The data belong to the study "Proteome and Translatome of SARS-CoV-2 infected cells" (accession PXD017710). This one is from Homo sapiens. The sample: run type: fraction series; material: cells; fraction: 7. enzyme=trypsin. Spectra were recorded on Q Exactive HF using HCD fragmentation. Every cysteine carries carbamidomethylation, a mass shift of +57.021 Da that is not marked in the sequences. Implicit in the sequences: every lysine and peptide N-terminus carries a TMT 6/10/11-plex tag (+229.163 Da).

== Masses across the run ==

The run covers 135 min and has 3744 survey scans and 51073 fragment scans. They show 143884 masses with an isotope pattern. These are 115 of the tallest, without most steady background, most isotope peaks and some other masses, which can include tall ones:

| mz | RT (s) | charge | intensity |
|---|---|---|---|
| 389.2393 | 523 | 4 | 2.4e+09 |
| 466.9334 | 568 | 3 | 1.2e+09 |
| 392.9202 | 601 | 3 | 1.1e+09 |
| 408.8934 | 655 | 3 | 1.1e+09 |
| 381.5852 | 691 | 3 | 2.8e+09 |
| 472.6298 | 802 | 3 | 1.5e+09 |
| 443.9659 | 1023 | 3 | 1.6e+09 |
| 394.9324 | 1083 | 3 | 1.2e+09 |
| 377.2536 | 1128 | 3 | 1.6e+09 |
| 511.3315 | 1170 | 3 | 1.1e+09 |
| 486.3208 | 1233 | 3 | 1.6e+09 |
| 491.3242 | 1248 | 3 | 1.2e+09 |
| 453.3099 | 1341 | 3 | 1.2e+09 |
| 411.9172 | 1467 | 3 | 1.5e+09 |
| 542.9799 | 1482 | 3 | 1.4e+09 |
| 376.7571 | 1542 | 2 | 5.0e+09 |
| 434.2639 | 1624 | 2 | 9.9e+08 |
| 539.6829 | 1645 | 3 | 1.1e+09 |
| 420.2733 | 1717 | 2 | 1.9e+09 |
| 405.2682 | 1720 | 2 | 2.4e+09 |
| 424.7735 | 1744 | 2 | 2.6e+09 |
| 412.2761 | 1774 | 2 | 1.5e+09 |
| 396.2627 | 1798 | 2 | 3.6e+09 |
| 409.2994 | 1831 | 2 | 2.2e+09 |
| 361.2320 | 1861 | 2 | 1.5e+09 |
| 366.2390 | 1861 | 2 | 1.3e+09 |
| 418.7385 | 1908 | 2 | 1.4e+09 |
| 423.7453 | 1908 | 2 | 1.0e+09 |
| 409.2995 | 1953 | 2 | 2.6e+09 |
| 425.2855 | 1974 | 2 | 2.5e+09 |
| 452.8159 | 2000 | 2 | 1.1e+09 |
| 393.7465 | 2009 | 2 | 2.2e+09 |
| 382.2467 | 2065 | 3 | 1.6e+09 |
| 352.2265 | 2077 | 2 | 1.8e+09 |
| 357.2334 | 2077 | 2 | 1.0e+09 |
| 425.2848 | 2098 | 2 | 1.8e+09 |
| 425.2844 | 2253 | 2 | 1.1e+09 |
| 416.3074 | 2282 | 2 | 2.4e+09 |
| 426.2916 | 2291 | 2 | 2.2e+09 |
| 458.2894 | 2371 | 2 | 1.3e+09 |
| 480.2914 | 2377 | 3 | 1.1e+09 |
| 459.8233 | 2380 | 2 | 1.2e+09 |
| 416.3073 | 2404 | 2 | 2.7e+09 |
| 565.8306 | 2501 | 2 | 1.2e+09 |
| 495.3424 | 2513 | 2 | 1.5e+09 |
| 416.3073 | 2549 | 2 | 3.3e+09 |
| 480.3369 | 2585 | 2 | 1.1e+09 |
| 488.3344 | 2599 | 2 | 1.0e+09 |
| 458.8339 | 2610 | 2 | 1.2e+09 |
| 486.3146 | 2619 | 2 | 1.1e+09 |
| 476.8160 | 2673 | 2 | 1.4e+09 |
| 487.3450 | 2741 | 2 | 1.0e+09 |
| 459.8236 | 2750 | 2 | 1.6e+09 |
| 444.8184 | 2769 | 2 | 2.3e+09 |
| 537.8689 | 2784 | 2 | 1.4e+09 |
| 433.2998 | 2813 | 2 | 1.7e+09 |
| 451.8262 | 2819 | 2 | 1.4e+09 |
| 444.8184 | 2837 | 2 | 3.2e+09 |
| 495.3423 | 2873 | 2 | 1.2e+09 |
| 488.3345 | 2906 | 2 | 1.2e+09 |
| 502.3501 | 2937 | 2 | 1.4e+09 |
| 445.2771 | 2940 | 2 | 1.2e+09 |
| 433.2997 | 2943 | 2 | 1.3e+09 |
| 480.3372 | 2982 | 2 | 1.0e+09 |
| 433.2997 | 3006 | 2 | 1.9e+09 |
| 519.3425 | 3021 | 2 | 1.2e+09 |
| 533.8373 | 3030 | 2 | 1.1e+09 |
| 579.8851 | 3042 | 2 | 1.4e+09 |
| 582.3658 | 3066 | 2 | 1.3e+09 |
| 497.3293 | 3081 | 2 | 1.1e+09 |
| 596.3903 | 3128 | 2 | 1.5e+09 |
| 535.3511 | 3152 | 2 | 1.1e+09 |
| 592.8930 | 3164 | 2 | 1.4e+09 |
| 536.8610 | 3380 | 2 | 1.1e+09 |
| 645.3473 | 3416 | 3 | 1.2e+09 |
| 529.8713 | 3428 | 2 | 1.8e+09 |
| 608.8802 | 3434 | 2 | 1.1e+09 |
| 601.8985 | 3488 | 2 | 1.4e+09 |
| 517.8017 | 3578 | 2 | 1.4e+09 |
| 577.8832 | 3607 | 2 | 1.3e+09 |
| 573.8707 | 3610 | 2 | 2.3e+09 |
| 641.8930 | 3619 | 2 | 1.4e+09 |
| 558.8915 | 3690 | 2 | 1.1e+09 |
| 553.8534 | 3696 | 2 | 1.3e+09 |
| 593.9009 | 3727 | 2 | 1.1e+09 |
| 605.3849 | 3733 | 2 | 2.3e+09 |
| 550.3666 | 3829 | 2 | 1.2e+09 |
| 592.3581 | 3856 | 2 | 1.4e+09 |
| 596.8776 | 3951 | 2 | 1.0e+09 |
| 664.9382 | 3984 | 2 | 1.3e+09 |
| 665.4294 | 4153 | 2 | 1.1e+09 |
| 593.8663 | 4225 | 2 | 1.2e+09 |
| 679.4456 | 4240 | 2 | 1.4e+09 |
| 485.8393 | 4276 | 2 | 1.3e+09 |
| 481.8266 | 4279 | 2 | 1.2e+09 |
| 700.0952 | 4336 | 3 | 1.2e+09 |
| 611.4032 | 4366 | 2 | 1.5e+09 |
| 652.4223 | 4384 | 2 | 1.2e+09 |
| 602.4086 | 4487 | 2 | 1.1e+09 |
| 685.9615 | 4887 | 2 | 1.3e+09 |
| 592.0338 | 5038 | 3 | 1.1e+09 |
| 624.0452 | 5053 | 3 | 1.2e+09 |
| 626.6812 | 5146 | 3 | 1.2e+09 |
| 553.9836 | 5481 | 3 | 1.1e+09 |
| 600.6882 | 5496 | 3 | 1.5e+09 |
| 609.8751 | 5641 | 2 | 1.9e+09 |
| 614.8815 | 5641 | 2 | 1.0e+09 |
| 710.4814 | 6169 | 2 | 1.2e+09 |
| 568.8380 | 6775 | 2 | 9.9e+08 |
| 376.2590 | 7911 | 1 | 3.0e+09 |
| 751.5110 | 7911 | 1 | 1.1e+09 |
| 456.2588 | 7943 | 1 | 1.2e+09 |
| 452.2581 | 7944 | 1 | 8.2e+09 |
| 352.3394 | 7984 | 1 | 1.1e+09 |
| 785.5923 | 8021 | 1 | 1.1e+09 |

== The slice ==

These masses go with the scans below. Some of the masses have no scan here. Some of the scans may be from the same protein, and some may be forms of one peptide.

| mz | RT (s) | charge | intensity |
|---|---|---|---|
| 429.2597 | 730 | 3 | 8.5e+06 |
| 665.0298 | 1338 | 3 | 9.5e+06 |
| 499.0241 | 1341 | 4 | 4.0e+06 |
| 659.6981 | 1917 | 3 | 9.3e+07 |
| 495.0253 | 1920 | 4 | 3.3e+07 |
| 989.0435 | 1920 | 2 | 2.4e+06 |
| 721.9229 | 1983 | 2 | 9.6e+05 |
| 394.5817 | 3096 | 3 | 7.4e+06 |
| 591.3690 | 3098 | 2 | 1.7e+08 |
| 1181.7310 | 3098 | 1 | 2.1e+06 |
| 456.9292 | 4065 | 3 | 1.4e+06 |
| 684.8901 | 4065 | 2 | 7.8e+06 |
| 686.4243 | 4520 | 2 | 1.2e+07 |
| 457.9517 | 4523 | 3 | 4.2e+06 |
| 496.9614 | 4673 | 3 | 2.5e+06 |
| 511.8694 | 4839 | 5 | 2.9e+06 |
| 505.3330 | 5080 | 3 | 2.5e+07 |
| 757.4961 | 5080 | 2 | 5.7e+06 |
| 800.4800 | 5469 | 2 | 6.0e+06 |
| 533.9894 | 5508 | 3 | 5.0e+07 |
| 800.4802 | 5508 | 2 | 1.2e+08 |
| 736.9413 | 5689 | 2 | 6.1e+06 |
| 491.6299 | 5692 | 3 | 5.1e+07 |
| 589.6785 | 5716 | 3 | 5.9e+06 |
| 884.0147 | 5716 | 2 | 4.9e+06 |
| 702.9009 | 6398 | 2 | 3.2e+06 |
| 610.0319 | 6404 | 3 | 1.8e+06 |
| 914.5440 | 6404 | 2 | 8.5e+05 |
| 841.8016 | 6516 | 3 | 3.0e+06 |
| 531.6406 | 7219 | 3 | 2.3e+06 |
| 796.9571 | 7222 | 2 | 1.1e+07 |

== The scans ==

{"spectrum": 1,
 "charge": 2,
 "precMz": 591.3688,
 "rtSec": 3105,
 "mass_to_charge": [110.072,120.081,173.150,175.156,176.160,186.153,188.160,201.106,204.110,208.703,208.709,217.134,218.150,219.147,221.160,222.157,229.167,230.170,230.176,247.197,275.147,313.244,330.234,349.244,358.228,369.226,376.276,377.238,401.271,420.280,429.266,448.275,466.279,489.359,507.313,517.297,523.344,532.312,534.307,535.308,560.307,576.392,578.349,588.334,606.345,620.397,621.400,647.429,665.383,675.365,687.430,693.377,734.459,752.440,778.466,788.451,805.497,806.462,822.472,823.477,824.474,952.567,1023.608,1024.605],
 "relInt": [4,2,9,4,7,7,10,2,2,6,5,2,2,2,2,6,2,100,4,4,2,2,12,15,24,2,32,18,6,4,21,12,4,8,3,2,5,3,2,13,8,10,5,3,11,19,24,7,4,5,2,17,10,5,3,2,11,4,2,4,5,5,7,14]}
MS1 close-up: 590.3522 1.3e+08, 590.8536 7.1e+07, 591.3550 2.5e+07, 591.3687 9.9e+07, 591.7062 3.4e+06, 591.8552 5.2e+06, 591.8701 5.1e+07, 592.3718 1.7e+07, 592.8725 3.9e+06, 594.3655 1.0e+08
Sequence: FASASIK
Estimated probability: 95%
Marked peaks: 230.17 -> cleaved tag, 376.28 -> y1, 377.24 -> b1, 693.38 -> b5, 349.24 -> a1, 535.31 -> b3, 448.28 -> b2, 606.35 -> b4, 805.50 -> y6, 576.39 -> y3, 734.46 -> y5, 489.36 -> y2, 647.43 -> y4, 675.37 -> b5-H2O, 578.35 -> a4, 420.28 -> a2, 665.38 -> a5, 806.46 -> b6, 507.31 -> a3, 778.47 -> a6, 588.33 -> b4-H2O, 120.08 -> imm. F, 788.45 -> b6-H2O, 517.30 -> b3-H2O

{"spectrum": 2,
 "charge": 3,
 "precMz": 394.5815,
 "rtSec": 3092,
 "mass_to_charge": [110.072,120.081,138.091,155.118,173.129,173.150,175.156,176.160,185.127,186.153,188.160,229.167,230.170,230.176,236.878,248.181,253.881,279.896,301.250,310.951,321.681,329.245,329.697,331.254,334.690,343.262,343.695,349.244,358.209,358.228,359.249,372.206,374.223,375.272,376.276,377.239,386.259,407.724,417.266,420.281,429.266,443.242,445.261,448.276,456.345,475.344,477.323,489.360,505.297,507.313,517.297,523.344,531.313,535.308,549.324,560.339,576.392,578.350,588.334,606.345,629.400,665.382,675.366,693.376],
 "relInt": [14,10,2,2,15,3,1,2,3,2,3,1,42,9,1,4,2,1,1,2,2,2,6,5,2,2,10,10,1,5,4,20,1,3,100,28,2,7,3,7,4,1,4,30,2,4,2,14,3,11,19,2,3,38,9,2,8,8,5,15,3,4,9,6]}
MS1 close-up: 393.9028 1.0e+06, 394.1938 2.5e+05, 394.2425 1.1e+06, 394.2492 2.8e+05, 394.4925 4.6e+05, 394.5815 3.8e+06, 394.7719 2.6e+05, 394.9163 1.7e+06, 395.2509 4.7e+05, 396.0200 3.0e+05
The same neutral mass as scan 1, in a different charge state and at about the same time. Recurring here: scan 1's b1, b2, b3, b4, b5, y1, y2 and y3.
Sequence: FASASIK
Estimated probability: 95%
Marked peaks: 376.28 -> y1, 230.17 -> cleaved tag, 535.31 -> b3, 448.28 -> b2, 377.24 -> b1, 517.30 -> b3-H2O, 606.35 -> b4, 489.36 -> y2, 507.31 -> a3, 349.24 -> a1, 120.08 -> imm. F, 675.37 -> b5-H2O, 578.35 -> a4, 576.39 -> y3, 420.28 -> a2, 693.38 -> b5, 588.33 -> b4-H2O, 665.38 -> a5, 359.25 -> y1-NH3

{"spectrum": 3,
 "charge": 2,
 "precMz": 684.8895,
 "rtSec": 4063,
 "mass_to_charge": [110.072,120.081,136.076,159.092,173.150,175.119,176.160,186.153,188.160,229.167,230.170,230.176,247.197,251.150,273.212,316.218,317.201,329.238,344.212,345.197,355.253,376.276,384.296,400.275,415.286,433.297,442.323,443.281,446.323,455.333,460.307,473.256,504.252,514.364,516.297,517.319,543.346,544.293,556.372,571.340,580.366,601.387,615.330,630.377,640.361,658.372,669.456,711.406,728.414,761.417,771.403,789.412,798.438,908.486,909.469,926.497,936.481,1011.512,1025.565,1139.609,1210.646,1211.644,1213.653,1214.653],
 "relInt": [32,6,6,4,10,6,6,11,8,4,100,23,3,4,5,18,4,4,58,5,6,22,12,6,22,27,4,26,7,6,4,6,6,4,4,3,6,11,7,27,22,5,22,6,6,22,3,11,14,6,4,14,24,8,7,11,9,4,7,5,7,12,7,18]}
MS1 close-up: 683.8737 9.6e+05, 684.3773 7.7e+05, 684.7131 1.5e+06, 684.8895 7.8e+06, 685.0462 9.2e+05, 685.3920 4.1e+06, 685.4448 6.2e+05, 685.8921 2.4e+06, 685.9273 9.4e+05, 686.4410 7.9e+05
Sequence: NVQSMFGK
Estimated probability: 99%
Marked peaks: 230.17 -> cleaved tag, 344.21 -> b1, 571.34 -> b3, 433.30 -> y2, 443.28 -> b2, 798.44 -> y5, 658.37 -> b4, 415.29 -> a2, 580.37 -> y3, 376.28 -> y1, 316.22 -> a1, 789.41 -> b5, 711.41 -> y4, 926.50 -> y6, 936.48 -> b6, 908.49 -> y6-H2O, 1025.57 -> y7, 909.47 -> y6-NH3, 761.42 -> a5, 543.35 -> a3, 630.38 -> a4, 120.08 -> imm. F, 640.36 -> b4-H2O, 771.40 -> b5-H2O

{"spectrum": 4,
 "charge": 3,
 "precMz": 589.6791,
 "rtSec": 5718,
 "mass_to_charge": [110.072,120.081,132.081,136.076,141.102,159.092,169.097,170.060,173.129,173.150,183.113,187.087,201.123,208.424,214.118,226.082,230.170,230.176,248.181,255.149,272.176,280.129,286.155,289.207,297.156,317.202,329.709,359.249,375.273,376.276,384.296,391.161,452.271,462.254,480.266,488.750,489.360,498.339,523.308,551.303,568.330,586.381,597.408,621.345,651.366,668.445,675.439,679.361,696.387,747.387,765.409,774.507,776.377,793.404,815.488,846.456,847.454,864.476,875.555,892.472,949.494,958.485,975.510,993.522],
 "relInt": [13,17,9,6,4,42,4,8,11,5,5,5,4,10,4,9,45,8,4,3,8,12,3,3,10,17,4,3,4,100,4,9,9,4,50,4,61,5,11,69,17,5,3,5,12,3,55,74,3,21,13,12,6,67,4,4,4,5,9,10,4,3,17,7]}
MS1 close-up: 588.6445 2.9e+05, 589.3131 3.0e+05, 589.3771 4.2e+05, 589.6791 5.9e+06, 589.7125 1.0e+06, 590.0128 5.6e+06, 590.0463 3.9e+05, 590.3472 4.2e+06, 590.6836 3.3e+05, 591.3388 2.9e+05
Sequence: SYAQNVTVWIK
Estimated probability: 99%
Marked peaks: 376.28 -> y1, 679.36 -> b4, 551.30 -> b3, 793.40 -> b5, 489.36 -> y2, 675.44 -> y3, 480.27 -> b2, 230.17 -> cleaved tag, 159.09 -> imm. W, 317.20 -> b1, 975.51 -> b7-H2O, 765.41 -> a5, 651.37 -> a4, 774.51 -> y4, 523.31 -> a3, 173.13 -> int(VT-CO), 892.47 -> b6, 452.27 -> a2, 875.56 -> y5, 993.52 -> b7, 136.08 -> imm. Y, 776.38 -> b5-NH3, 183.11 -> int(VT-H2O), 864.48 -> a6, 462.25 -> b2-H2O, 201.12 -> int(VT), 329.71 -> y3-NH3++, 214.12 -> int(NV), 286.16 -> int(VW), 289.21 -> a1, 359.25 -> y1-NH3

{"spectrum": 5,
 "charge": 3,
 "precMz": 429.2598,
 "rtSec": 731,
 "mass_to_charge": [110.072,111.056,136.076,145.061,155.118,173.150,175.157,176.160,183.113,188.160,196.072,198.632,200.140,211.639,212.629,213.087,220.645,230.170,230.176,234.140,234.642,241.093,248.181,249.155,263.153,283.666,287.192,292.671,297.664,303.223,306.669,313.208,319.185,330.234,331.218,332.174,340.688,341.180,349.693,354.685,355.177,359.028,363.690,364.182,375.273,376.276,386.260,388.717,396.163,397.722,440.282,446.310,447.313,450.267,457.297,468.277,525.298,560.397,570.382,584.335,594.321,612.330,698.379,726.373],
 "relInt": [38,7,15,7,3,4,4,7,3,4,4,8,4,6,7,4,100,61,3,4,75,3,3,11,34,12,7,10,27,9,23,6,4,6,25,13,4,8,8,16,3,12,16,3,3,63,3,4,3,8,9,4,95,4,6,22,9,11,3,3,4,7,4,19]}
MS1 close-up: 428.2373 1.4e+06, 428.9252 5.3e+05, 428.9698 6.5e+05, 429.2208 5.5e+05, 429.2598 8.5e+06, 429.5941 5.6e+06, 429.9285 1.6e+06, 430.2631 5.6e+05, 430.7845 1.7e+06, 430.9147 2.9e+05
Sequence: THGSNIAK
Estimated probability: 99%
Marked peaks: 447.31 -> y2, 234.64 -> b2++, 376.28 -> y1, 230.17 -> cleaved tag, 110.07 -> imm. H, 263.15 -> b3++, 297.66 -> b4-H2O++, 331.22 -> b1, 306.67 -> b4++, 468.28 -> b2, 726.37 -> b5, 363.69 -> b5++, 354.69 -> b5-H2O++, 560.40 -> y3, 303.22 -> a1, 525.30 -> b3, 440.28 -> a2, 612.33 -> b4, 145.06 -> int(GS), 594.32 -> b4-H2O, 698.38 -> a5, 450.27 -> b2-H2O, 584.34 -> a4, 355.18 -> b5-NH3++, 396.16 -> int(HGSN)

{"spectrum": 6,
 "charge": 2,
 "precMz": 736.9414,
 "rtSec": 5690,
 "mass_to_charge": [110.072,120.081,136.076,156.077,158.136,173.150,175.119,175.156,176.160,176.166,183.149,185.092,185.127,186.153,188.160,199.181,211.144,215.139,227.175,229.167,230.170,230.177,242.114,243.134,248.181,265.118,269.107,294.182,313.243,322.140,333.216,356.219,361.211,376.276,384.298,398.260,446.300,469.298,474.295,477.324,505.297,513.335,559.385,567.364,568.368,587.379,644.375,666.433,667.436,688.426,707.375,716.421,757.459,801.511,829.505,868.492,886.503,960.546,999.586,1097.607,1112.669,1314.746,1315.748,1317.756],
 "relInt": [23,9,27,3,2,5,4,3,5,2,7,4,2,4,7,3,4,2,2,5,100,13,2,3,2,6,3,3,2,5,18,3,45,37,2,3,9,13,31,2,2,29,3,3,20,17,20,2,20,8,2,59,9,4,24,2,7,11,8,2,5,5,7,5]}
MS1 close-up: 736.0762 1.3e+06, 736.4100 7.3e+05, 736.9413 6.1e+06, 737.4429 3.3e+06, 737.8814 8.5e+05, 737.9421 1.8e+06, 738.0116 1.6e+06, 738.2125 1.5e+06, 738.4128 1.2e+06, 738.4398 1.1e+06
Sequence: MILEIMHK
Estimated probability: 99%
Marked peaks: 230.17 -> cleaved tag, 716.42 -> b4, 361.21 -> b1, 376.28 -> y1, 474.30 -> b2, 513.34 -> y2, 829.51 -> b5, 110.07 -> imm. H, 644.38 -> y3, 333.22 -> a1, 587.38 -> b3, 469.30 -> int(ILEI), 960.55 -> b6, 446.30 -> a2, 757.46 -> y4, 999.59 -> y6, 688.43 -> a4, 886.50 -> y5, 1112.67 -> y7, 801.51 -> a5, 269.11 -> int(MH), 356.22 -> int(ILE), 559.39 -> a3, 243.13 -> int(LE), 199.18 -> int(IL-CO), 215.14 -> int(LE-CO), 868.49 -> y5-H2O, 1097.61 -> b7, 227.18 -> int(IL)

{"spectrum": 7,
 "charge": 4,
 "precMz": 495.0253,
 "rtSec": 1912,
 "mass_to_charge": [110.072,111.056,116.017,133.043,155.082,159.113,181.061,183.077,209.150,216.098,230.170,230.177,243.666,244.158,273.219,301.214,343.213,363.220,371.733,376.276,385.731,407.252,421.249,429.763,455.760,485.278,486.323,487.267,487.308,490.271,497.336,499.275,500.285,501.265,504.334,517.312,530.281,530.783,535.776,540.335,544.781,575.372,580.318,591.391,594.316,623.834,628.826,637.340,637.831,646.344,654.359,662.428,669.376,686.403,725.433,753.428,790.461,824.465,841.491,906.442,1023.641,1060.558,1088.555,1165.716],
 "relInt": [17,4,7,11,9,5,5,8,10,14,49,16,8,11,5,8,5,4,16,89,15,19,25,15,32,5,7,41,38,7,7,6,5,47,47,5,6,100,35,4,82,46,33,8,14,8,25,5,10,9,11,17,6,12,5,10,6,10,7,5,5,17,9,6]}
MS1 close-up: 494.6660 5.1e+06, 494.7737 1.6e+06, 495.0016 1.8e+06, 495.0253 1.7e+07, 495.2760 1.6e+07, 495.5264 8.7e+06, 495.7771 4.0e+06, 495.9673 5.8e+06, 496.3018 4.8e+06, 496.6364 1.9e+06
Sequence: MRPGVACSVSQAQK
Estimated probability: 99%
Marked peaks: 376.28 -> y1, 544.78 -> b8++, 230.17 -> cleaved tag, 501.27 -> b7++, 504.33 -> y2, 575.37 -> y3, 487.31 -> y2-NH3, 535.78 -> b8-H2O++, 628.83 -> b10-H2O++, 421.25 -> b6++, 1060.56 -> a8, 385.73 -> b5++, 216.10 -> int(SQ), 594.32 -> b9++, 686.40 -> y4-NH3, 133.04 -> imm. C(cam), 654.36 -> b4-NH3, 244.16 -> y2-NH3++, 637.83 -> b10++, 753.43 -> b5-NH3, 824.47 -> b6-NH3, 155.08 -> int(PG), 1088.56 -> b8, 486.32 -> y2-H2O, 841.49 -> b6, 790.46 -> y5, 500.29 -> b2-NH3, 517.31 -> b2

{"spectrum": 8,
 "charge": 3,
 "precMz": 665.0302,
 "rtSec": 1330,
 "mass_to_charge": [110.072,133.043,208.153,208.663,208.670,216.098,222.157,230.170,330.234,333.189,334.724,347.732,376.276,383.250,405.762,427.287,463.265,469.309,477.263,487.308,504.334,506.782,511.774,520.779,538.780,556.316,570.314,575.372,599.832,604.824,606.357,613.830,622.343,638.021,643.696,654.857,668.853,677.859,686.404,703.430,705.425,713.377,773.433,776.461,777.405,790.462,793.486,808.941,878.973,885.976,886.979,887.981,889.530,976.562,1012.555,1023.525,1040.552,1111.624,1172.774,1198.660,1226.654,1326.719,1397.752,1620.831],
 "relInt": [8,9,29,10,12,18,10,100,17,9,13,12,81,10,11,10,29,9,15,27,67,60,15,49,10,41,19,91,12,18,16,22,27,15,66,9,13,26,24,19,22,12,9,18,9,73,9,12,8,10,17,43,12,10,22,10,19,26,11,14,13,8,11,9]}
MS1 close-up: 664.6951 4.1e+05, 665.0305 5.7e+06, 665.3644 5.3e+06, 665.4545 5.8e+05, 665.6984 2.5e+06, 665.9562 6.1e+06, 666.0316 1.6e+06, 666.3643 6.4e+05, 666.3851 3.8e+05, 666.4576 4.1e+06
Against scan 7, this peptide measures about 16.00 Da heavier. Recurring here: that scan's y1, y2, y3 and y5.
Sequence: M(ox)RPGVACSVSQAQK
Estimated probability: 99%
Marked peaks: 230.17 -> cleaved tag, 575.37 -> y3, 376.28 -> y1, 790.46 -> y5, 504.33 -> y2, 643.70 -> p-CH4SO+++, 487.31 -> y2-NH3, 686.40 -> y4-NH3, 703.43 -> y4, 1040.55 -> b8-CH4SO, 1226.65 -> b10-CH4SO, 808.94 -> y13++, 889.53 -> y6, 976.56 -> y7, 133.04 -> imm. C(cam), 469.31 -> b2-CH4SO, 793.49 -> b6-CH4SO, 773.43 -> y5-NH3

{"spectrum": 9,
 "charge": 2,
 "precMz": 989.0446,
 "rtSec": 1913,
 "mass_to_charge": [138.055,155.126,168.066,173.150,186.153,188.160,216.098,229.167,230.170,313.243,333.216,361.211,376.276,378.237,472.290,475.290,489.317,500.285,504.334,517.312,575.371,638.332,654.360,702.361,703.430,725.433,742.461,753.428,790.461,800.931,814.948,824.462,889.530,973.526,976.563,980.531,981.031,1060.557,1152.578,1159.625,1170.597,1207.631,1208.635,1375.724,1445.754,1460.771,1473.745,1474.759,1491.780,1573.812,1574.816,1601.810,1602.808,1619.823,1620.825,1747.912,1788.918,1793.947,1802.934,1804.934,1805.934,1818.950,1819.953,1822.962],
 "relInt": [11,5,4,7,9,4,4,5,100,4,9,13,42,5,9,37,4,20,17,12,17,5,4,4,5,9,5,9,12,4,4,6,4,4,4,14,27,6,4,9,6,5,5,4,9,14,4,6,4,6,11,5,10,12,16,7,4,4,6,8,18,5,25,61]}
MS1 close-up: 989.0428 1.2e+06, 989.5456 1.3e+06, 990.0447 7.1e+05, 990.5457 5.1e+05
Same neutral mass as scan 7, at another charge and at about the same time. Shared peaks include that scan's b2, y1, y2, y3 and y5.
Sequence: MRPGVACSVSQAQK
Estimated probability: 99%
Marked peaks: 230.17 -> cleaved tag, 376.28 -> y1, 981.03 -> p-NH3++ 13C, 500.29 -> b2-NH3, 504.33 -> y2, 575.37 -> y3, 980.53 -> p-NH3++, 1460.77 -> y12, 361.21 -> b1, 517.31 -> b2, 790.46 -> y5, 1574.82 -> a13 13C, 1445.75 -> a12, 753.43 -> b5-NH3, 333.22 -> a1, 1573.81 -> a13, 824.46 -> b6-NH3, 1170.60 -> b9-NH3, 1474.76 -> b12 13C, 1208.64 -> y9 13C, 1207.63 -> y9, 703.43 -> y4, 1601.81 -> b13, 654.36 -> b4-NH3, 1473.75 -> b12, 889.53 -> y6, 976.56 -> y7, 489.32 -> a2

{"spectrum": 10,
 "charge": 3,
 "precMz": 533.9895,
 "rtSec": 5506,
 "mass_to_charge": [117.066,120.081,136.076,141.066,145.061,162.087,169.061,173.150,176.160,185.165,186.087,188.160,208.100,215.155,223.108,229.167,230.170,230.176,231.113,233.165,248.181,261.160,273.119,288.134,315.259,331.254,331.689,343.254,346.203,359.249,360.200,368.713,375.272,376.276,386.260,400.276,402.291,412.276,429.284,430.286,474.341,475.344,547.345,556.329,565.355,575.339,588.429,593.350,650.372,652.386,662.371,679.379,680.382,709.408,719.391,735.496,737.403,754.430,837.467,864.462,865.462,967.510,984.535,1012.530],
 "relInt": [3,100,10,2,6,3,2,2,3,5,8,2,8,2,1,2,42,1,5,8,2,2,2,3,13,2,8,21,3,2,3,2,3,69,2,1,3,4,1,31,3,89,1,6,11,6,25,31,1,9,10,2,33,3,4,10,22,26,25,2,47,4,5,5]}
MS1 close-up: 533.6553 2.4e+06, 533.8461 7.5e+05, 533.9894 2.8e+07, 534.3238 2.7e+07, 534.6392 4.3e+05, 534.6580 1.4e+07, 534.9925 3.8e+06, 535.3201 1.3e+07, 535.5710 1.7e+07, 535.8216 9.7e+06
Sequence: ISYSGQFLVK
Estimated probability: 99%
Marked peaks: 120.08 -> imm. F, 475.34 -> y2, 376.28 -> y1, 865.46 -> b6, 230.17 -> cleaved tag, 680.38 -> b4, 430.29 -> b2, 593.35 -> b3, 837.47 -> a6, 588.43 -> y3, 737.40 -> b5, 343.25 -> b1, 315.26 -> a1, 565.36 -> a3, 136.08 -> imm. Y, 662.37 -> b4-H2O, 735.50 -> y4, 652.39 -> a4, 186.09 -> int(GQ), 233.17 -> int(FL-CO), 575.34 -> b3-H2O, 145.06 -> int(SG), 984.54 -> a7, 1012.53 -> b7, 719.39 -> b5-H2O, 412.28 -> b2-H2O, 117.07 -> int(SG-CO), 709.41 -> a5, 402.29 -> a2, 273.12 -> int(SGQ), 359.25 -> y1-NH3, 261.16 -> int(FL)

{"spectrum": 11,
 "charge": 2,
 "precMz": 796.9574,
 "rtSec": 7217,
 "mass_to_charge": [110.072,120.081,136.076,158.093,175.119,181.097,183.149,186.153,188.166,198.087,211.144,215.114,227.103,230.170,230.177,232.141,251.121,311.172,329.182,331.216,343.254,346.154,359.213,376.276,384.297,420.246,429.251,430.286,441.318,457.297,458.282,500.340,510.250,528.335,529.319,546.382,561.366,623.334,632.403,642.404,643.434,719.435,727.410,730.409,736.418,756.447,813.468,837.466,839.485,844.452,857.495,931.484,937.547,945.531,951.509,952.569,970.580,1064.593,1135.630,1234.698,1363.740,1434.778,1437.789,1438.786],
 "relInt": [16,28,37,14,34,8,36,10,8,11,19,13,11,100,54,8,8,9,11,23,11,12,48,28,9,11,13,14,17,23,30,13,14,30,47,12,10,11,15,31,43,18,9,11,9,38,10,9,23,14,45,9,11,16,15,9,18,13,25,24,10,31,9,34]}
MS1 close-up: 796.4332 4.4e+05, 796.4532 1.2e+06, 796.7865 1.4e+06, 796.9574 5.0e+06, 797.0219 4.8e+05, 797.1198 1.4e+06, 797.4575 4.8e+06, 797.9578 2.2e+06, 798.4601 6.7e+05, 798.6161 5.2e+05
Sequence: EVALNTIIFMGR
Estimated probability: 99%
Marked peaks: 230.17 -> cleaved tag, 359.21 -> b1, 529.32 -> b3, 857.50 -> b6, 756.45 -> b5, 175.12 -> y1, 642.40 -> b4, 458.28 -> b2, 120.08 -> imm. F, 1135.63 -> y10, 1234.70 -> y11, 839.49 -> b6-H2O, 331.22 -> a1, 970.58 -> b7, 951.51 -> y8, 430.29 -> a2, 158.09 -> y1-NH3, 510.25 -> y4, 1064.59 -> y9, 215.11 -> y2-NH3, 346.15 -> y3-NH3, 623.33 -> y5, 329.18 -> int(LNT), 736.42 -> y6, 311.17 -> int(LNT-H2O), 952.57 -> b7-H2O, 837.47 -> y7, 232.14 -> y2

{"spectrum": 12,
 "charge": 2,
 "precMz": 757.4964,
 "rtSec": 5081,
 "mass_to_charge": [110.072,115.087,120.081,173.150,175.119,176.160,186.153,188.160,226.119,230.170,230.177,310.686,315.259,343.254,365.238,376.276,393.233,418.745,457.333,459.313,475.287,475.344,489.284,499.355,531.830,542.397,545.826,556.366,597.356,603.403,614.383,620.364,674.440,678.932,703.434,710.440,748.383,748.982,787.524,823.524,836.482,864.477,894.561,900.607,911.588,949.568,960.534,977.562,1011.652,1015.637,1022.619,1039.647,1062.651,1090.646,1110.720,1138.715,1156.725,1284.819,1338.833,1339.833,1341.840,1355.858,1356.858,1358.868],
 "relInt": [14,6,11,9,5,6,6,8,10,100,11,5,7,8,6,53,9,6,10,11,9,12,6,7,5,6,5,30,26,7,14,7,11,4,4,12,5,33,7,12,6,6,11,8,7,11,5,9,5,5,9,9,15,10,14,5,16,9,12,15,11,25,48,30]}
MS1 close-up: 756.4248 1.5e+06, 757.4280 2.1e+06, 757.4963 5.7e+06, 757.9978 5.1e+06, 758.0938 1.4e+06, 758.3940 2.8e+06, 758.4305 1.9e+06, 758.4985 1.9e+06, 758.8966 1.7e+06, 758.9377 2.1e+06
Sequence: IRDILAQVK
Estimated probability: 99%
Marked peaks: 230.17 -> cleaved tag, 376.28 -> y1, 748.98 -> p-NH3++, 597.36 -> b3-NH3, 1110.72 -> a8, 614.38 -> b3, 823.52 -> b5-NH3, 710.44 -> b4-NH3, 475.34 -> y2, 894.56 -> b6-NH3, 674.44 -> y4, 457.33 -> y2-H2O, 1022.62 -> b7-NH3, 1039.65 -> b7, 343.25 -> b1, 900.61 -> y6, 603.40 -> y3, 315.26 -> a1, 499.36 -> b2, 787.52 -> y5, 911.59 -> b6, 1138.72 -> b8, 1011.65 -> a7, 1015.64 -> y7

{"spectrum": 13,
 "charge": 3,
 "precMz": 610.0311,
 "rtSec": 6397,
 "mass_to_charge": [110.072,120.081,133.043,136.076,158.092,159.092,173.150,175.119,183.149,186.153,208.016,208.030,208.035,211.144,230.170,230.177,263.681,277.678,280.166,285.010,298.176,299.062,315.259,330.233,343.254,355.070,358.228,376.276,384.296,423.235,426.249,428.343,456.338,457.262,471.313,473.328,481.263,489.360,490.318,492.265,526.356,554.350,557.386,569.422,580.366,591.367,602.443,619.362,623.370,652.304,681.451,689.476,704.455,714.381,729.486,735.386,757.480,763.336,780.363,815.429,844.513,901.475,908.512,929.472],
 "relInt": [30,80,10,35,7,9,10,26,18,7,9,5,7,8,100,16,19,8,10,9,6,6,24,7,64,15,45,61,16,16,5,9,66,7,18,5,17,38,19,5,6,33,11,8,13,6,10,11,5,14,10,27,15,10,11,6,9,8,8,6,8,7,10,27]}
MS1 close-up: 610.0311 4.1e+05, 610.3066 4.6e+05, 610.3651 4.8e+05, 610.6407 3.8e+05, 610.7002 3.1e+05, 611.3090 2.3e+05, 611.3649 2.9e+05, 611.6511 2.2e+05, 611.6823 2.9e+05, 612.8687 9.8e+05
Sequence: QPVCTNPLSILK
Estimated probability: 99%
Marked peaks: 230.17 -> cleaved tag, 376.28 -> y1, 358.23 -> b1, 489.36 -> y2, 554.35 -> b3, 689.48 -> y4, 929.47 -> b6, 714.38 -> b4, 133.04 -> imm. C(cam), 280.17 -> int(PLS-H2O), 602.44 -> y3, 901.48 -> a6, 330.23 -> a1, 815.43 -> b5, 298.18 -> int(PLS), 526.36 -> a3

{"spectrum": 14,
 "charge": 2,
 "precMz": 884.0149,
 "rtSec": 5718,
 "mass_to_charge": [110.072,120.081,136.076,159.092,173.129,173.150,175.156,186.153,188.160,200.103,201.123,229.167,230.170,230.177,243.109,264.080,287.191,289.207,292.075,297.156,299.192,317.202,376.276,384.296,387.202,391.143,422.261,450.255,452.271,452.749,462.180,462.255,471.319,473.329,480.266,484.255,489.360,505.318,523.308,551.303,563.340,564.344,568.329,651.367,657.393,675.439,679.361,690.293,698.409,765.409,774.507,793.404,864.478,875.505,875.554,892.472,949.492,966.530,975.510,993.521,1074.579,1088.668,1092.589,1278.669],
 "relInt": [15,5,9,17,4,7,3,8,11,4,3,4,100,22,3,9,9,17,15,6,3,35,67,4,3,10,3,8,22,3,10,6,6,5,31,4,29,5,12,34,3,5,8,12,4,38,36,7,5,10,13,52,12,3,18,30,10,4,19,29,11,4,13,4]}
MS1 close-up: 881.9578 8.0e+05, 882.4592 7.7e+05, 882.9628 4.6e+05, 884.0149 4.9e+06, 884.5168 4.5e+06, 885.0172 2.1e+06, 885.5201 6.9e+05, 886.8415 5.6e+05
The same neutral mass as scan 4, in a different charge state and at about the same time. The peaks in common include that scan's b5, b6, b7, y1, y2, y3, y4 and y5.
Sequence: SYAQNVTVWIK
Estimated probability: 99%
Marked peaks: 230.17 -> cleaved tag, 376.28 -> y1, 793.40 -> b5, 675.44 -> y3, 679.36 -> b4, 317.20 -> b1, 551.30 -> b3, 480.27 -> b2, 892.47 -> b6, 993.52 -> b7, 489.36 -> y2, 452.27 -> a2, 975.51 -> b7-H2O, 875.55 -> y5, 159.09 -> imm. W, 289.21 -> a1, 774.51 -> y4, 1092.59 -> b8, 651.37 -> a4, 864.48 -> a6, 523.31 -> a3, 1074.58 -> b8-H2O, 765.41 -> a5, 136.08 -> imm. Y, 462.26 -> b2-H2O, 1088.67 -> y7, 200.10 -> int(AQ), 1278.67 -> b9, 173.13 -> int(VT-CO), 243.11 -> int(QN), 875.51 -> p-NH3++, 387.20 -> int(TVW), 201.12 -> int(VT)

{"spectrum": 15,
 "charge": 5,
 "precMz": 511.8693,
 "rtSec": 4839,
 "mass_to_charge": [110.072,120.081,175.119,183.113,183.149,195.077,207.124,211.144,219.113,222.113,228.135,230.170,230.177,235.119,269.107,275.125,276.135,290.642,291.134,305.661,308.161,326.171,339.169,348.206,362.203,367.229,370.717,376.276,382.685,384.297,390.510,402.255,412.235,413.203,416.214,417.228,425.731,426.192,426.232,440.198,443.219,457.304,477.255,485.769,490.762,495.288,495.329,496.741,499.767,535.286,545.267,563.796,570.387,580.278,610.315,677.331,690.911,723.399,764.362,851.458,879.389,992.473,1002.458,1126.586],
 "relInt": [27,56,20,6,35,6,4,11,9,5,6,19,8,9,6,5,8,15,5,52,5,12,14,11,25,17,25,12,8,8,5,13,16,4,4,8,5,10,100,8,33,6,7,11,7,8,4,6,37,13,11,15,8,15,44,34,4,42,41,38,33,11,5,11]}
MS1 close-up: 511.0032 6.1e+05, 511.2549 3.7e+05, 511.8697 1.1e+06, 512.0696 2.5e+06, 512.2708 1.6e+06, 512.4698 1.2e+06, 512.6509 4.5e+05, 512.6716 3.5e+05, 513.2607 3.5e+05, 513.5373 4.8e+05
Sequence: HQDLQFAGLLNPLDSPHHMR
Estimated probability: 99%
Marked peaks: 426.23 -> b5++, 120.08 -> imm. F, 305.66 -> b3++, 610.32 -> b3, 723.40 -> b4, 764.36 -> y6, 851.46 -> b5, 499.77 -> b6++, 183.15 -> int(PL-CO), 677.33 -> y5, 443.22 -> y3, 879.39 -> y7, 110.07 -> imm. H, 362.20 -> b4++, 175.12 -> y1, 230.17 -> cleaved tag, 367.23 -> b1, 563.80 -> b8++, 290.64 -> y4++, 580.28 -> y4, 339.17 -> y5++, 535.29 -> b7++, 326.17 -> int(PLD), 992.47 -> y8, 545.27 -> y9++, 1126.59 -> b8, 211.14 -> int(PL), 426.19 -> y3-NH3, 235.12 -> int(PH), 219.11 -> int(FA), 417.23 -> b5-H2O++, 382.69 -> y6++, 276.14 -> int(QF), 440.20 -> y7++, 495.29 -> b2, 490.76 -> b6-H2O++, 477.26 -> y12+++, 496.74 -> y8++, 228.14 -> int(LN), 269.11 -> int(HM), 275.13 -> int(HH), 222.11 -> y3++, 207.12 -> int(PH-CO), 413.20 -> int(PLDS)

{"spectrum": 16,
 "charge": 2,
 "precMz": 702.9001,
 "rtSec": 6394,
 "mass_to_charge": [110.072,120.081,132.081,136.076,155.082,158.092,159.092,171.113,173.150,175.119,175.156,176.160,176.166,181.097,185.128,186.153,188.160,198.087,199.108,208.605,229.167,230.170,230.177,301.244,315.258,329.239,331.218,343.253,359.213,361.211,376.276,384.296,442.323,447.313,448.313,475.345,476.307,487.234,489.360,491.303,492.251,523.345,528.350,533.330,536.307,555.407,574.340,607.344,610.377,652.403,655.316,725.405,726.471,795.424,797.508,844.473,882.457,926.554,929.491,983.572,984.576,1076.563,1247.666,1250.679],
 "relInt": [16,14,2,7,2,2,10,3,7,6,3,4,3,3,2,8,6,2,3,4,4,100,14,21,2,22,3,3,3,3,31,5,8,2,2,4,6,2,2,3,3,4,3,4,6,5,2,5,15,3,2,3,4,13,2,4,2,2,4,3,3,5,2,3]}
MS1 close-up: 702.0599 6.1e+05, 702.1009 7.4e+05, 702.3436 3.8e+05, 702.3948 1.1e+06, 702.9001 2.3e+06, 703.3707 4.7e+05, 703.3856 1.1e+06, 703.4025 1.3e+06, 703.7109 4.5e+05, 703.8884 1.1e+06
Sequence: VFGFDSFK
Estimated probability: 99%
Marked peaks: 230.17 -> cleaved tag, 376.28 -> y1, 329.24 -> b1, 301.24 -> a1, 610.38 -> y3, 120.08 -> imm. F, 795.42 -> b5, 476.31 -> b2, 1076.56 -> y7, 523.35 -> y2, 533.33 -> b3, 929.49 -> y6, 725.41 -> y4, 882.46 -> b6, 448.31 -> a2

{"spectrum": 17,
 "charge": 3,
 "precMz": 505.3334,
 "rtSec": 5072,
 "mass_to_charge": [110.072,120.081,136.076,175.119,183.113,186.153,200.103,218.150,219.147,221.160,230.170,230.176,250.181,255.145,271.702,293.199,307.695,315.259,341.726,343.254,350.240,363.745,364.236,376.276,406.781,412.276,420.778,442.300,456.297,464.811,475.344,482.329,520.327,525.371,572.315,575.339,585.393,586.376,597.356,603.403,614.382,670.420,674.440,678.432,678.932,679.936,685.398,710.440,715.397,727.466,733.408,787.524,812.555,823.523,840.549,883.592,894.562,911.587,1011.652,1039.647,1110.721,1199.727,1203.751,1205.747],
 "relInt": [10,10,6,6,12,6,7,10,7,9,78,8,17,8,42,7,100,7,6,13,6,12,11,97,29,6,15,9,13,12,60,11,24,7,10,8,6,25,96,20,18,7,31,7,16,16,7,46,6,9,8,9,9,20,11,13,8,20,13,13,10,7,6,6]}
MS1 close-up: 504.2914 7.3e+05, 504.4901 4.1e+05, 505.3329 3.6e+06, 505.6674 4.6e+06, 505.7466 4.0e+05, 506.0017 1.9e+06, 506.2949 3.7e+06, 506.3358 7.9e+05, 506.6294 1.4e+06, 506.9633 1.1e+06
Same neutral mass as scan 12, in a different charge state and at about the same time. Shared peaks include scan 12's b3, b6, b7, y1, y2, y3, y4 and y5.
Sequence: IRDILAQVK
Estimated probability: 99%
Marked peaks: 307.70 -> b3++, 376.28 -> y1, 597.36 -> b3-NH3, 230.17 -> cleaved tag, 475.34 -> y2, 710.44 -> b4-NH3, 674.44 -> y4, 586.38 -> y8++, 520.33 -> b7++, 823.52 -> b5-NH3, 603.40 -> y3, 911.59 -> b6, 614.38 -> b3, 250.18 -> b2++, 420.78 -> b5++, 1039.65 -> b7, 456.30 -> b6++, 343.25 -> b1, 883.59 -> a6, 1011.65 -> a7, 482.33 -> b2-NH3, 364.24 -> b4++, 840.55 -> b5, 787.52 -> y5, 727.47 -> b4, 812.56 -> a5, 894.56 -> b6-NH3, 200.10 -> int(AQ), 315.26 -> a1, 585.39 -> y3-H2O

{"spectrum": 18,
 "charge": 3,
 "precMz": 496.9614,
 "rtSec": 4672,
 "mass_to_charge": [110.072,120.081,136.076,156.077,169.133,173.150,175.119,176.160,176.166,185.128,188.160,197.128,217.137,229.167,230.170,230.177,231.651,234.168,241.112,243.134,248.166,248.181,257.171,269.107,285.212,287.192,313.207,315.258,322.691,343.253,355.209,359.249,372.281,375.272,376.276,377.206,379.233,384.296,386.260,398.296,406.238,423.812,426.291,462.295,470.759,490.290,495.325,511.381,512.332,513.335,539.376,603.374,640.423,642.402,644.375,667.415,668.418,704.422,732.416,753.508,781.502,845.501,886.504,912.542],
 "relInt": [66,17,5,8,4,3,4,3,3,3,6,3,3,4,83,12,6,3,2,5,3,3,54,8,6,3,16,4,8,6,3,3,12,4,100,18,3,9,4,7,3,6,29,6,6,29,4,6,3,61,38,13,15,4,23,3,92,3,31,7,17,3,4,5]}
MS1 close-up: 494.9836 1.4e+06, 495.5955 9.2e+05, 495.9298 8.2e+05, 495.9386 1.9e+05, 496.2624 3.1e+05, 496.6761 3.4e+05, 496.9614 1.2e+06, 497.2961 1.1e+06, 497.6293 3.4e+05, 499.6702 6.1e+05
Relative to scan 6, this peptide measures about 15.99 Da heavier. Recurring here: that scan's y1, y2, y3 and y5. Shifted by that mass: that scan's b1 to 377.21, b2 to 490.29, b3 to 603.37, b4 to 732.42, b5 to 845.50.
Sequence: M(ox)ILEIMHK
Estimated probability: 99%
Marked peaks: 376.28 -> y1, 668.42 -> b4-CH4SO, 230.17 -> cleaved tag, 110.07 -> imm. H, 513.34 -> y2, 257.17 -> y2++, 539.38 -> b3-CH4SO, 732.42 -> b4, 490.29 -> b2, 426.29 -> b2-CH4SO, 644.38 -> y3, 377.21 -> b1, 781.50 -> b5-CH4SO, 603.37 -> b3, 322.69 -> y3++, 269.11 -> int(MH), 462.30 -> a2, 243.13 -> int(LE), 912.54 -> b6-CH4SO, 495.33 -> y2-H2O, 886.50 -> y5, 845.50 -> b5, 704.42 -> a4, 379.23 -> y4++, 359.25 -> y1-NH3, 241.11 -> int(MH-CO)

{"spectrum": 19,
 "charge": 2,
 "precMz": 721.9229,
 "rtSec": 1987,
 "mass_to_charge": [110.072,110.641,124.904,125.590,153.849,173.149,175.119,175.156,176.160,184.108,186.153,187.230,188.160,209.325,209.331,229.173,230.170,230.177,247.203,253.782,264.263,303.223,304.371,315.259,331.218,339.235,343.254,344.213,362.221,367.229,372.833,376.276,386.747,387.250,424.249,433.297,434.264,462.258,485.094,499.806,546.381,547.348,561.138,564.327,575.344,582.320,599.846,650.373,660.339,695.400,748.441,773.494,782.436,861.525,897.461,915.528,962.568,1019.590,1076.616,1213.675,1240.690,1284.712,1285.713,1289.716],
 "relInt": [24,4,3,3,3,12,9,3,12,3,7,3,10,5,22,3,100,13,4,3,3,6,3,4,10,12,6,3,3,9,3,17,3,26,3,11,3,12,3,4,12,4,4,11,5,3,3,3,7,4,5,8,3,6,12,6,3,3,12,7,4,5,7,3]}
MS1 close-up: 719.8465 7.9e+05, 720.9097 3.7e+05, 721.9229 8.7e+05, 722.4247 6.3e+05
Sequence: HGGTLSDLGK
Estimated probability: 99%
Marked peaks: 230.17 -> cleaved tag, 110.07 -> imm. H, 376.28 -> y1, 546.38 -> y3, 1076.62 -> y9, 339.24 -> a1, 897.46 -> b7, 433.30 -> y2, 367.23 -> b1, 861.53 -> y6, 748.44 -> y5, 695.40 -> b5, 582.32 -> b4, 962.57 -> y7, 1019.59 -> y8, 424.25 -> b2, 782.44 -> b6

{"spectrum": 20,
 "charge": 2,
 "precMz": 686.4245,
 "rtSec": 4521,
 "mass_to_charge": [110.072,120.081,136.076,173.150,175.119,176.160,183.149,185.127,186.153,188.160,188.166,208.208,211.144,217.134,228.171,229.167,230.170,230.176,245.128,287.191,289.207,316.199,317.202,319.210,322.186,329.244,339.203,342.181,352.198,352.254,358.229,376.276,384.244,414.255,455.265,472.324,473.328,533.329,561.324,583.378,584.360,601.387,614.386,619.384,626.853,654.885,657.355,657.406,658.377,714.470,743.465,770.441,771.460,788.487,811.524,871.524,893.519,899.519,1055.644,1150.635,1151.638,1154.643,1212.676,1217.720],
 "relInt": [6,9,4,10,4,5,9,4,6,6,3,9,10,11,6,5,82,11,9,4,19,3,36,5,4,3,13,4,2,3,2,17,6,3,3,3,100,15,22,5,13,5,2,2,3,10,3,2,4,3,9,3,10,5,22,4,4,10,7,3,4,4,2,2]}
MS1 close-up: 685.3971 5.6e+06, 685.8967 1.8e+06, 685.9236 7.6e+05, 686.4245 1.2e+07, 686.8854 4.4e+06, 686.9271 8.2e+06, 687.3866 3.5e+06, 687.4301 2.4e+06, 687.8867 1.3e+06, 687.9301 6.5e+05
Sequence: SPFPLQPK
Estimated probability: 99%
Marked peaks: 473.33 -> y2, 230.17 -> cleaved tag, 317.20 -> b1, 561.32 -> b3, 811.52 -> y5, 289.21 -> a1, 376.28 -> y1, 533.33 -> a3, 339.20 -> int(PLQ), 584.36 -> y3-NH3, 217.13 -> int(PF-CO), 211.14 -> int(PL), 899.52 -> b6, 771.46 -> b5, 245.13 -> int(PF), 183.15 -> int(PL-CO), 120.08 -> imm. F, 743.47 -> a5, 1055.64 -> y7, 601.39 -> y3, 583.38 -> y3-H2O, 871.52 -> a6, 658.38 -> b4, 342.18 -> int(PFP), 455.27 -> int(PFPL), 714.47 -> y4, 414.26 -> b2

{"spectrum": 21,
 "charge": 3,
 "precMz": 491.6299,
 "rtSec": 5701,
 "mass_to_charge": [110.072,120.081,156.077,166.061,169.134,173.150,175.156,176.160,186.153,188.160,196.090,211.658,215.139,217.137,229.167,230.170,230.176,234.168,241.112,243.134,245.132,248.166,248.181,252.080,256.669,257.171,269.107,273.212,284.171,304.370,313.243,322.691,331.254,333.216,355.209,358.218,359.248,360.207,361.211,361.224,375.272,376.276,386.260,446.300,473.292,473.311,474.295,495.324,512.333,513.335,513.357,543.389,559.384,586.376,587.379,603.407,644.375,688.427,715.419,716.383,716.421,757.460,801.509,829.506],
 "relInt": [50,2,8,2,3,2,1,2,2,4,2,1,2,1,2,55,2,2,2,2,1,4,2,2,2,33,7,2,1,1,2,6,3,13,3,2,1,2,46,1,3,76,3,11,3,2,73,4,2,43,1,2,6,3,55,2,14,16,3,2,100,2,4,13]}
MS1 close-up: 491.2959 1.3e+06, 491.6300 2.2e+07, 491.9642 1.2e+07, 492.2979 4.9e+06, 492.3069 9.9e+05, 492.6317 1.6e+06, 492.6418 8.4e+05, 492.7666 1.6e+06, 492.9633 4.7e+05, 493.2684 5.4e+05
Same neutral mass as scan 6, in a different charge state and at about the same time. The peaks in common include scan 6's b2, b3, b4, b5, y1, y2, y3 and y4.
Sequence: MILEIMHK
Estimated probability: 99%
Marked peaks: 716.42 -> b4, 376.28 -> y1, 474.30 -> b2, 230.17 -> cleaved tag, 587.38 -> b3, 110.07 -> imm. H, 361.21 -> b1, 513.34 -> y2, 257.17 -> y2++, 688.43 -> a4, 644.38 -> y3, 829.51 -> b5, 333.22 -> a1, 446.30 -> a2, 269.11 -> int(MH), 559.38 -> a3, 322.69 -> y3++, 801.51 -> a5, 495.32 -> y2-H2O, 243.13 -> int(LE), 757.46 -> y4, 241.11 -> int(MH-CO), 215.14 -> int(LE-CO), 359.25 -> y1-NH3, 245.13 -> int(IM), 217.14 -> int(IM-CO)

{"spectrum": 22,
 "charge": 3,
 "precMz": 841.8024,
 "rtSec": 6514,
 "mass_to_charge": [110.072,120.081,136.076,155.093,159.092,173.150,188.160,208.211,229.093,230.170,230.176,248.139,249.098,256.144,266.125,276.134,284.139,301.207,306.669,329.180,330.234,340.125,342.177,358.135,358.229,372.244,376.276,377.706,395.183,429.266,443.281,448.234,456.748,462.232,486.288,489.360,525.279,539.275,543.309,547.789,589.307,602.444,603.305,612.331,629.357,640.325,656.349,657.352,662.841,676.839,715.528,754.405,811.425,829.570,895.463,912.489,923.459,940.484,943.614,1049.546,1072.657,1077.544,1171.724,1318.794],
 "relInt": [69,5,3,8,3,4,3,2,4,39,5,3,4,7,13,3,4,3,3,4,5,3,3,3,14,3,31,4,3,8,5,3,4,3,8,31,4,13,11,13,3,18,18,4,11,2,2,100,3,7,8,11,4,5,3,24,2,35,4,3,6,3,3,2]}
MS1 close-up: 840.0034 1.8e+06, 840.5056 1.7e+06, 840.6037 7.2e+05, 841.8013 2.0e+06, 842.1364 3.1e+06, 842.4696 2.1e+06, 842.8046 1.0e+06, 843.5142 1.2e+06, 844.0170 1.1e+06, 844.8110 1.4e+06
Sequence: QAGGNPWHQFVENNLILK
Estimated probability: 99%
Marked peaks: 657.35 -> b5, 110.07 -> imm. H, 230.17 -> cleaved tag, 940.48 -> b7, 376.28 -> y1, 489.36 -> y2, 912.49 -> a7, 603.31 -> b9++, 602.44 -> y3, 358.23 -> b1, 266.13 -> int(HQ), 539.28 -> b8++, 543.31 -> b4, 754.41 -> b6, 629.36 -> a5, 429.27 -> b2, 715.53 -> y4, 486.29 -> b3, 256.14 -> int(PW-CO), 676.84 -> b10++, 1072.66 -> y7, 120.08 -> imm. F, 330.23 -> a1, 829.57 -> y5, 943.61 -> y6, 229.09 -> int(NN), 284.14 -> int(PW), 1077.54 -> b8, 1171.72 -> y8, 358.14 -> int(ENN), 342.18 -> int(NNL), 276.13 -> int(QF), 159.09 -> imm. W, 248.14 -> int(QF-CO), 340.13 -> int(ENN-H2O), 1049.55 -> a8, 1318.79 -> y9, 640.33 -> b5-NH3, 923.46 -> b7-NH3

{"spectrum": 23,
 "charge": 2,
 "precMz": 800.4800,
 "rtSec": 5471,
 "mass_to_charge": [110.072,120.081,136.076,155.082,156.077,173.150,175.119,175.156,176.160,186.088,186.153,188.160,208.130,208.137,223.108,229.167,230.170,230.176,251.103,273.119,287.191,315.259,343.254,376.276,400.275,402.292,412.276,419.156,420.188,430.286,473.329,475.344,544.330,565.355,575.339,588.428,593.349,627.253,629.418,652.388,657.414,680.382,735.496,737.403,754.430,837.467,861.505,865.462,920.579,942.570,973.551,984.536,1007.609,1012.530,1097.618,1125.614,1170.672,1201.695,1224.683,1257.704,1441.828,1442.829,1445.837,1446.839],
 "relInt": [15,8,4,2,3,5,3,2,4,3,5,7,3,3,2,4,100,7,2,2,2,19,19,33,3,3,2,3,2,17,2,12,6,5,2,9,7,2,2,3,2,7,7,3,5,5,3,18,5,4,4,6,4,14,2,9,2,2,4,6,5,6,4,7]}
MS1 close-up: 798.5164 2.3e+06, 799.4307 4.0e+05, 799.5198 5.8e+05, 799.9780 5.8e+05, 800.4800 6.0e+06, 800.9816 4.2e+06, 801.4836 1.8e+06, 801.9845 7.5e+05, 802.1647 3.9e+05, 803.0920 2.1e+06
Same neutral mass as scan 10, in a different charge state. The peaks in common include scan 10's b4, b5, b6, b7, y1, y2, y3 and y4.
Sequence: ISYSGQFLVK
Estimated probability: 99%
Marked peaks: 230.17 -> cleaved tag, 376.28 -> y1, 315.26 -> a1, 343.25 -> b1, 865.46 -> b6, 430.29 -> b2, 1012.53 -> b7, 475.34 -> y2, 588.43 -> y3, 1125.61 -> b8, 120.08 -> imm. F, 593.35 -> b3, 735.50 -> y4, 680.38 -> b4, 984.54 -> a7, 1257.70 -> y9, 837.47 -> a6, 565.36 -> a3, 920.58 -> y6, 1007.61 -> y7, 136.08 -> imm. Y, 1224.68 -> b9, 402.29 -> a2, 186.09 -> int(GQ), 737.40 -> b5, 652.39 -> a4, 412.28 -> b2-H2O, 1097.62 -> a8, 1170.67 -> y8, 575.34 -> b3-H2O, 251.10 -> int(SY), 273.12 -> int(SGQ), 223.11 -> int(SY-CO), 420.19 -> int(SGQF)

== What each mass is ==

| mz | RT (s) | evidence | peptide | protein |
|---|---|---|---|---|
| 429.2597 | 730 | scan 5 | THGSNIAK | CTTNBP2NL |
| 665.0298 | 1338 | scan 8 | M(ox)RPGVACSVSQAQK | RPL9 |
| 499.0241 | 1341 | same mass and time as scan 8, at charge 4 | M(ox)RPGVACSVSQAQK | RPL9 |
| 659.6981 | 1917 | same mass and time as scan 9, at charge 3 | MRPGVACSVSQAQK | RPL9 |
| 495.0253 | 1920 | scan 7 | MRPGVACSVSQAQK | RPL9 |
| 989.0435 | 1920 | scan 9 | MRPGVACSVSQAQK | RPL9 |
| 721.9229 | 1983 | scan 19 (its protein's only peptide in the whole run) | HGGTLSDLGK | VMA12 (rests on one peptide) |
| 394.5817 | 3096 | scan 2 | FASASIK | IGF2BP1 (or a close relative) |
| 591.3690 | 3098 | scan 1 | FASASIK | IGF2BP1 (or a close relative) |
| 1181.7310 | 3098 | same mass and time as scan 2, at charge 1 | FASASIK | IGF2BP1 (or a close relative) |
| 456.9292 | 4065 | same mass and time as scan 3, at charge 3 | NVQSMFGK | INTS14 |
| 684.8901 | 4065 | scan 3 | NVQSMFGK | INTS14 |
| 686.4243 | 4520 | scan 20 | SPFPLQPK | INTS14 |
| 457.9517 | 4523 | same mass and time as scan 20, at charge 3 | SPFPLQPK | INTS14 |
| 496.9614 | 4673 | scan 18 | M(ox)ILEIMHK | IGF2BP1 |
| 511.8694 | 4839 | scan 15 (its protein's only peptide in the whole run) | HQDLQFAGLLNPLDSPHHMR | SPOUT1 (rests on one peptide) |
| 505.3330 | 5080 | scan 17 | IRDILAQVK | IGF2BP1 (or a close relative) |
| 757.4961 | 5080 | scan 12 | IRDILAQVK | IGF2BP1 (or a close relative) |
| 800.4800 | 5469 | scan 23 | ISYSGQFLVK | IGF2BP1 |
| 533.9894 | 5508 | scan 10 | ISYSGQFLVK | IGF2BP1 |
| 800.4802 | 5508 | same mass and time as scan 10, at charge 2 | ISYSGQFLVK | IGF2BP1 |
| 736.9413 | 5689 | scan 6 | MILEIMHK | IGF2BP1 |
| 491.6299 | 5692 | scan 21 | MILEIMHK | IGF2BP1 |
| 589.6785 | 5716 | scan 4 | SYAQNVTVWIK | INTS14 |
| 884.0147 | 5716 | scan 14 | SYAQNVTVWIK | INTS14 |
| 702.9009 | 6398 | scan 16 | VFGFDSFK | RECQL5 |
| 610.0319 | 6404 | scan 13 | QPVCTNPLSILK | CTTNBP2NL |
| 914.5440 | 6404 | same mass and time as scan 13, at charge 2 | QPVCTNPLSILK | CTTNBP2NL |
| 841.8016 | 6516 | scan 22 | QAGGNPWHQFVENNLILK | PDPK1 |
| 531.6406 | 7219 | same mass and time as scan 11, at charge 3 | EVALNTIIFMGR | SERPINC1 of Bos taurus, a contaminant |
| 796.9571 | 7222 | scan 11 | EVALNTIIFMGR | SERPINC1 of Bos taurus, a contaminant |

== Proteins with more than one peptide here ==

- Scans 1, 2, 6, 10, 12, 17, 18, 21 and 23: 4 peptides of Insulin-like growth factor 2 mRNA-binding protein 1 (IGF2BP1, Q9NZI8). These scans cover residues 27-36, 259-266, 434-440 and 553-561 of its 577 residues. 2 of the peptides could also come from a close relative.
- Scans 3, 4, 14 and 20: 3 peptides of Integrator complex subunit 14 (INTS14, Q96SY0). These scans cover residues 196-203, 387-394 and 398-408 of its 518 residues.
- Scans 5 and 13: 2 peptides of CTTNBP2 N-terminal-like protein (CTTNBP2NL, Q9P2B4). These scans cover residues 73-84 and 322-329 of its 639 residues.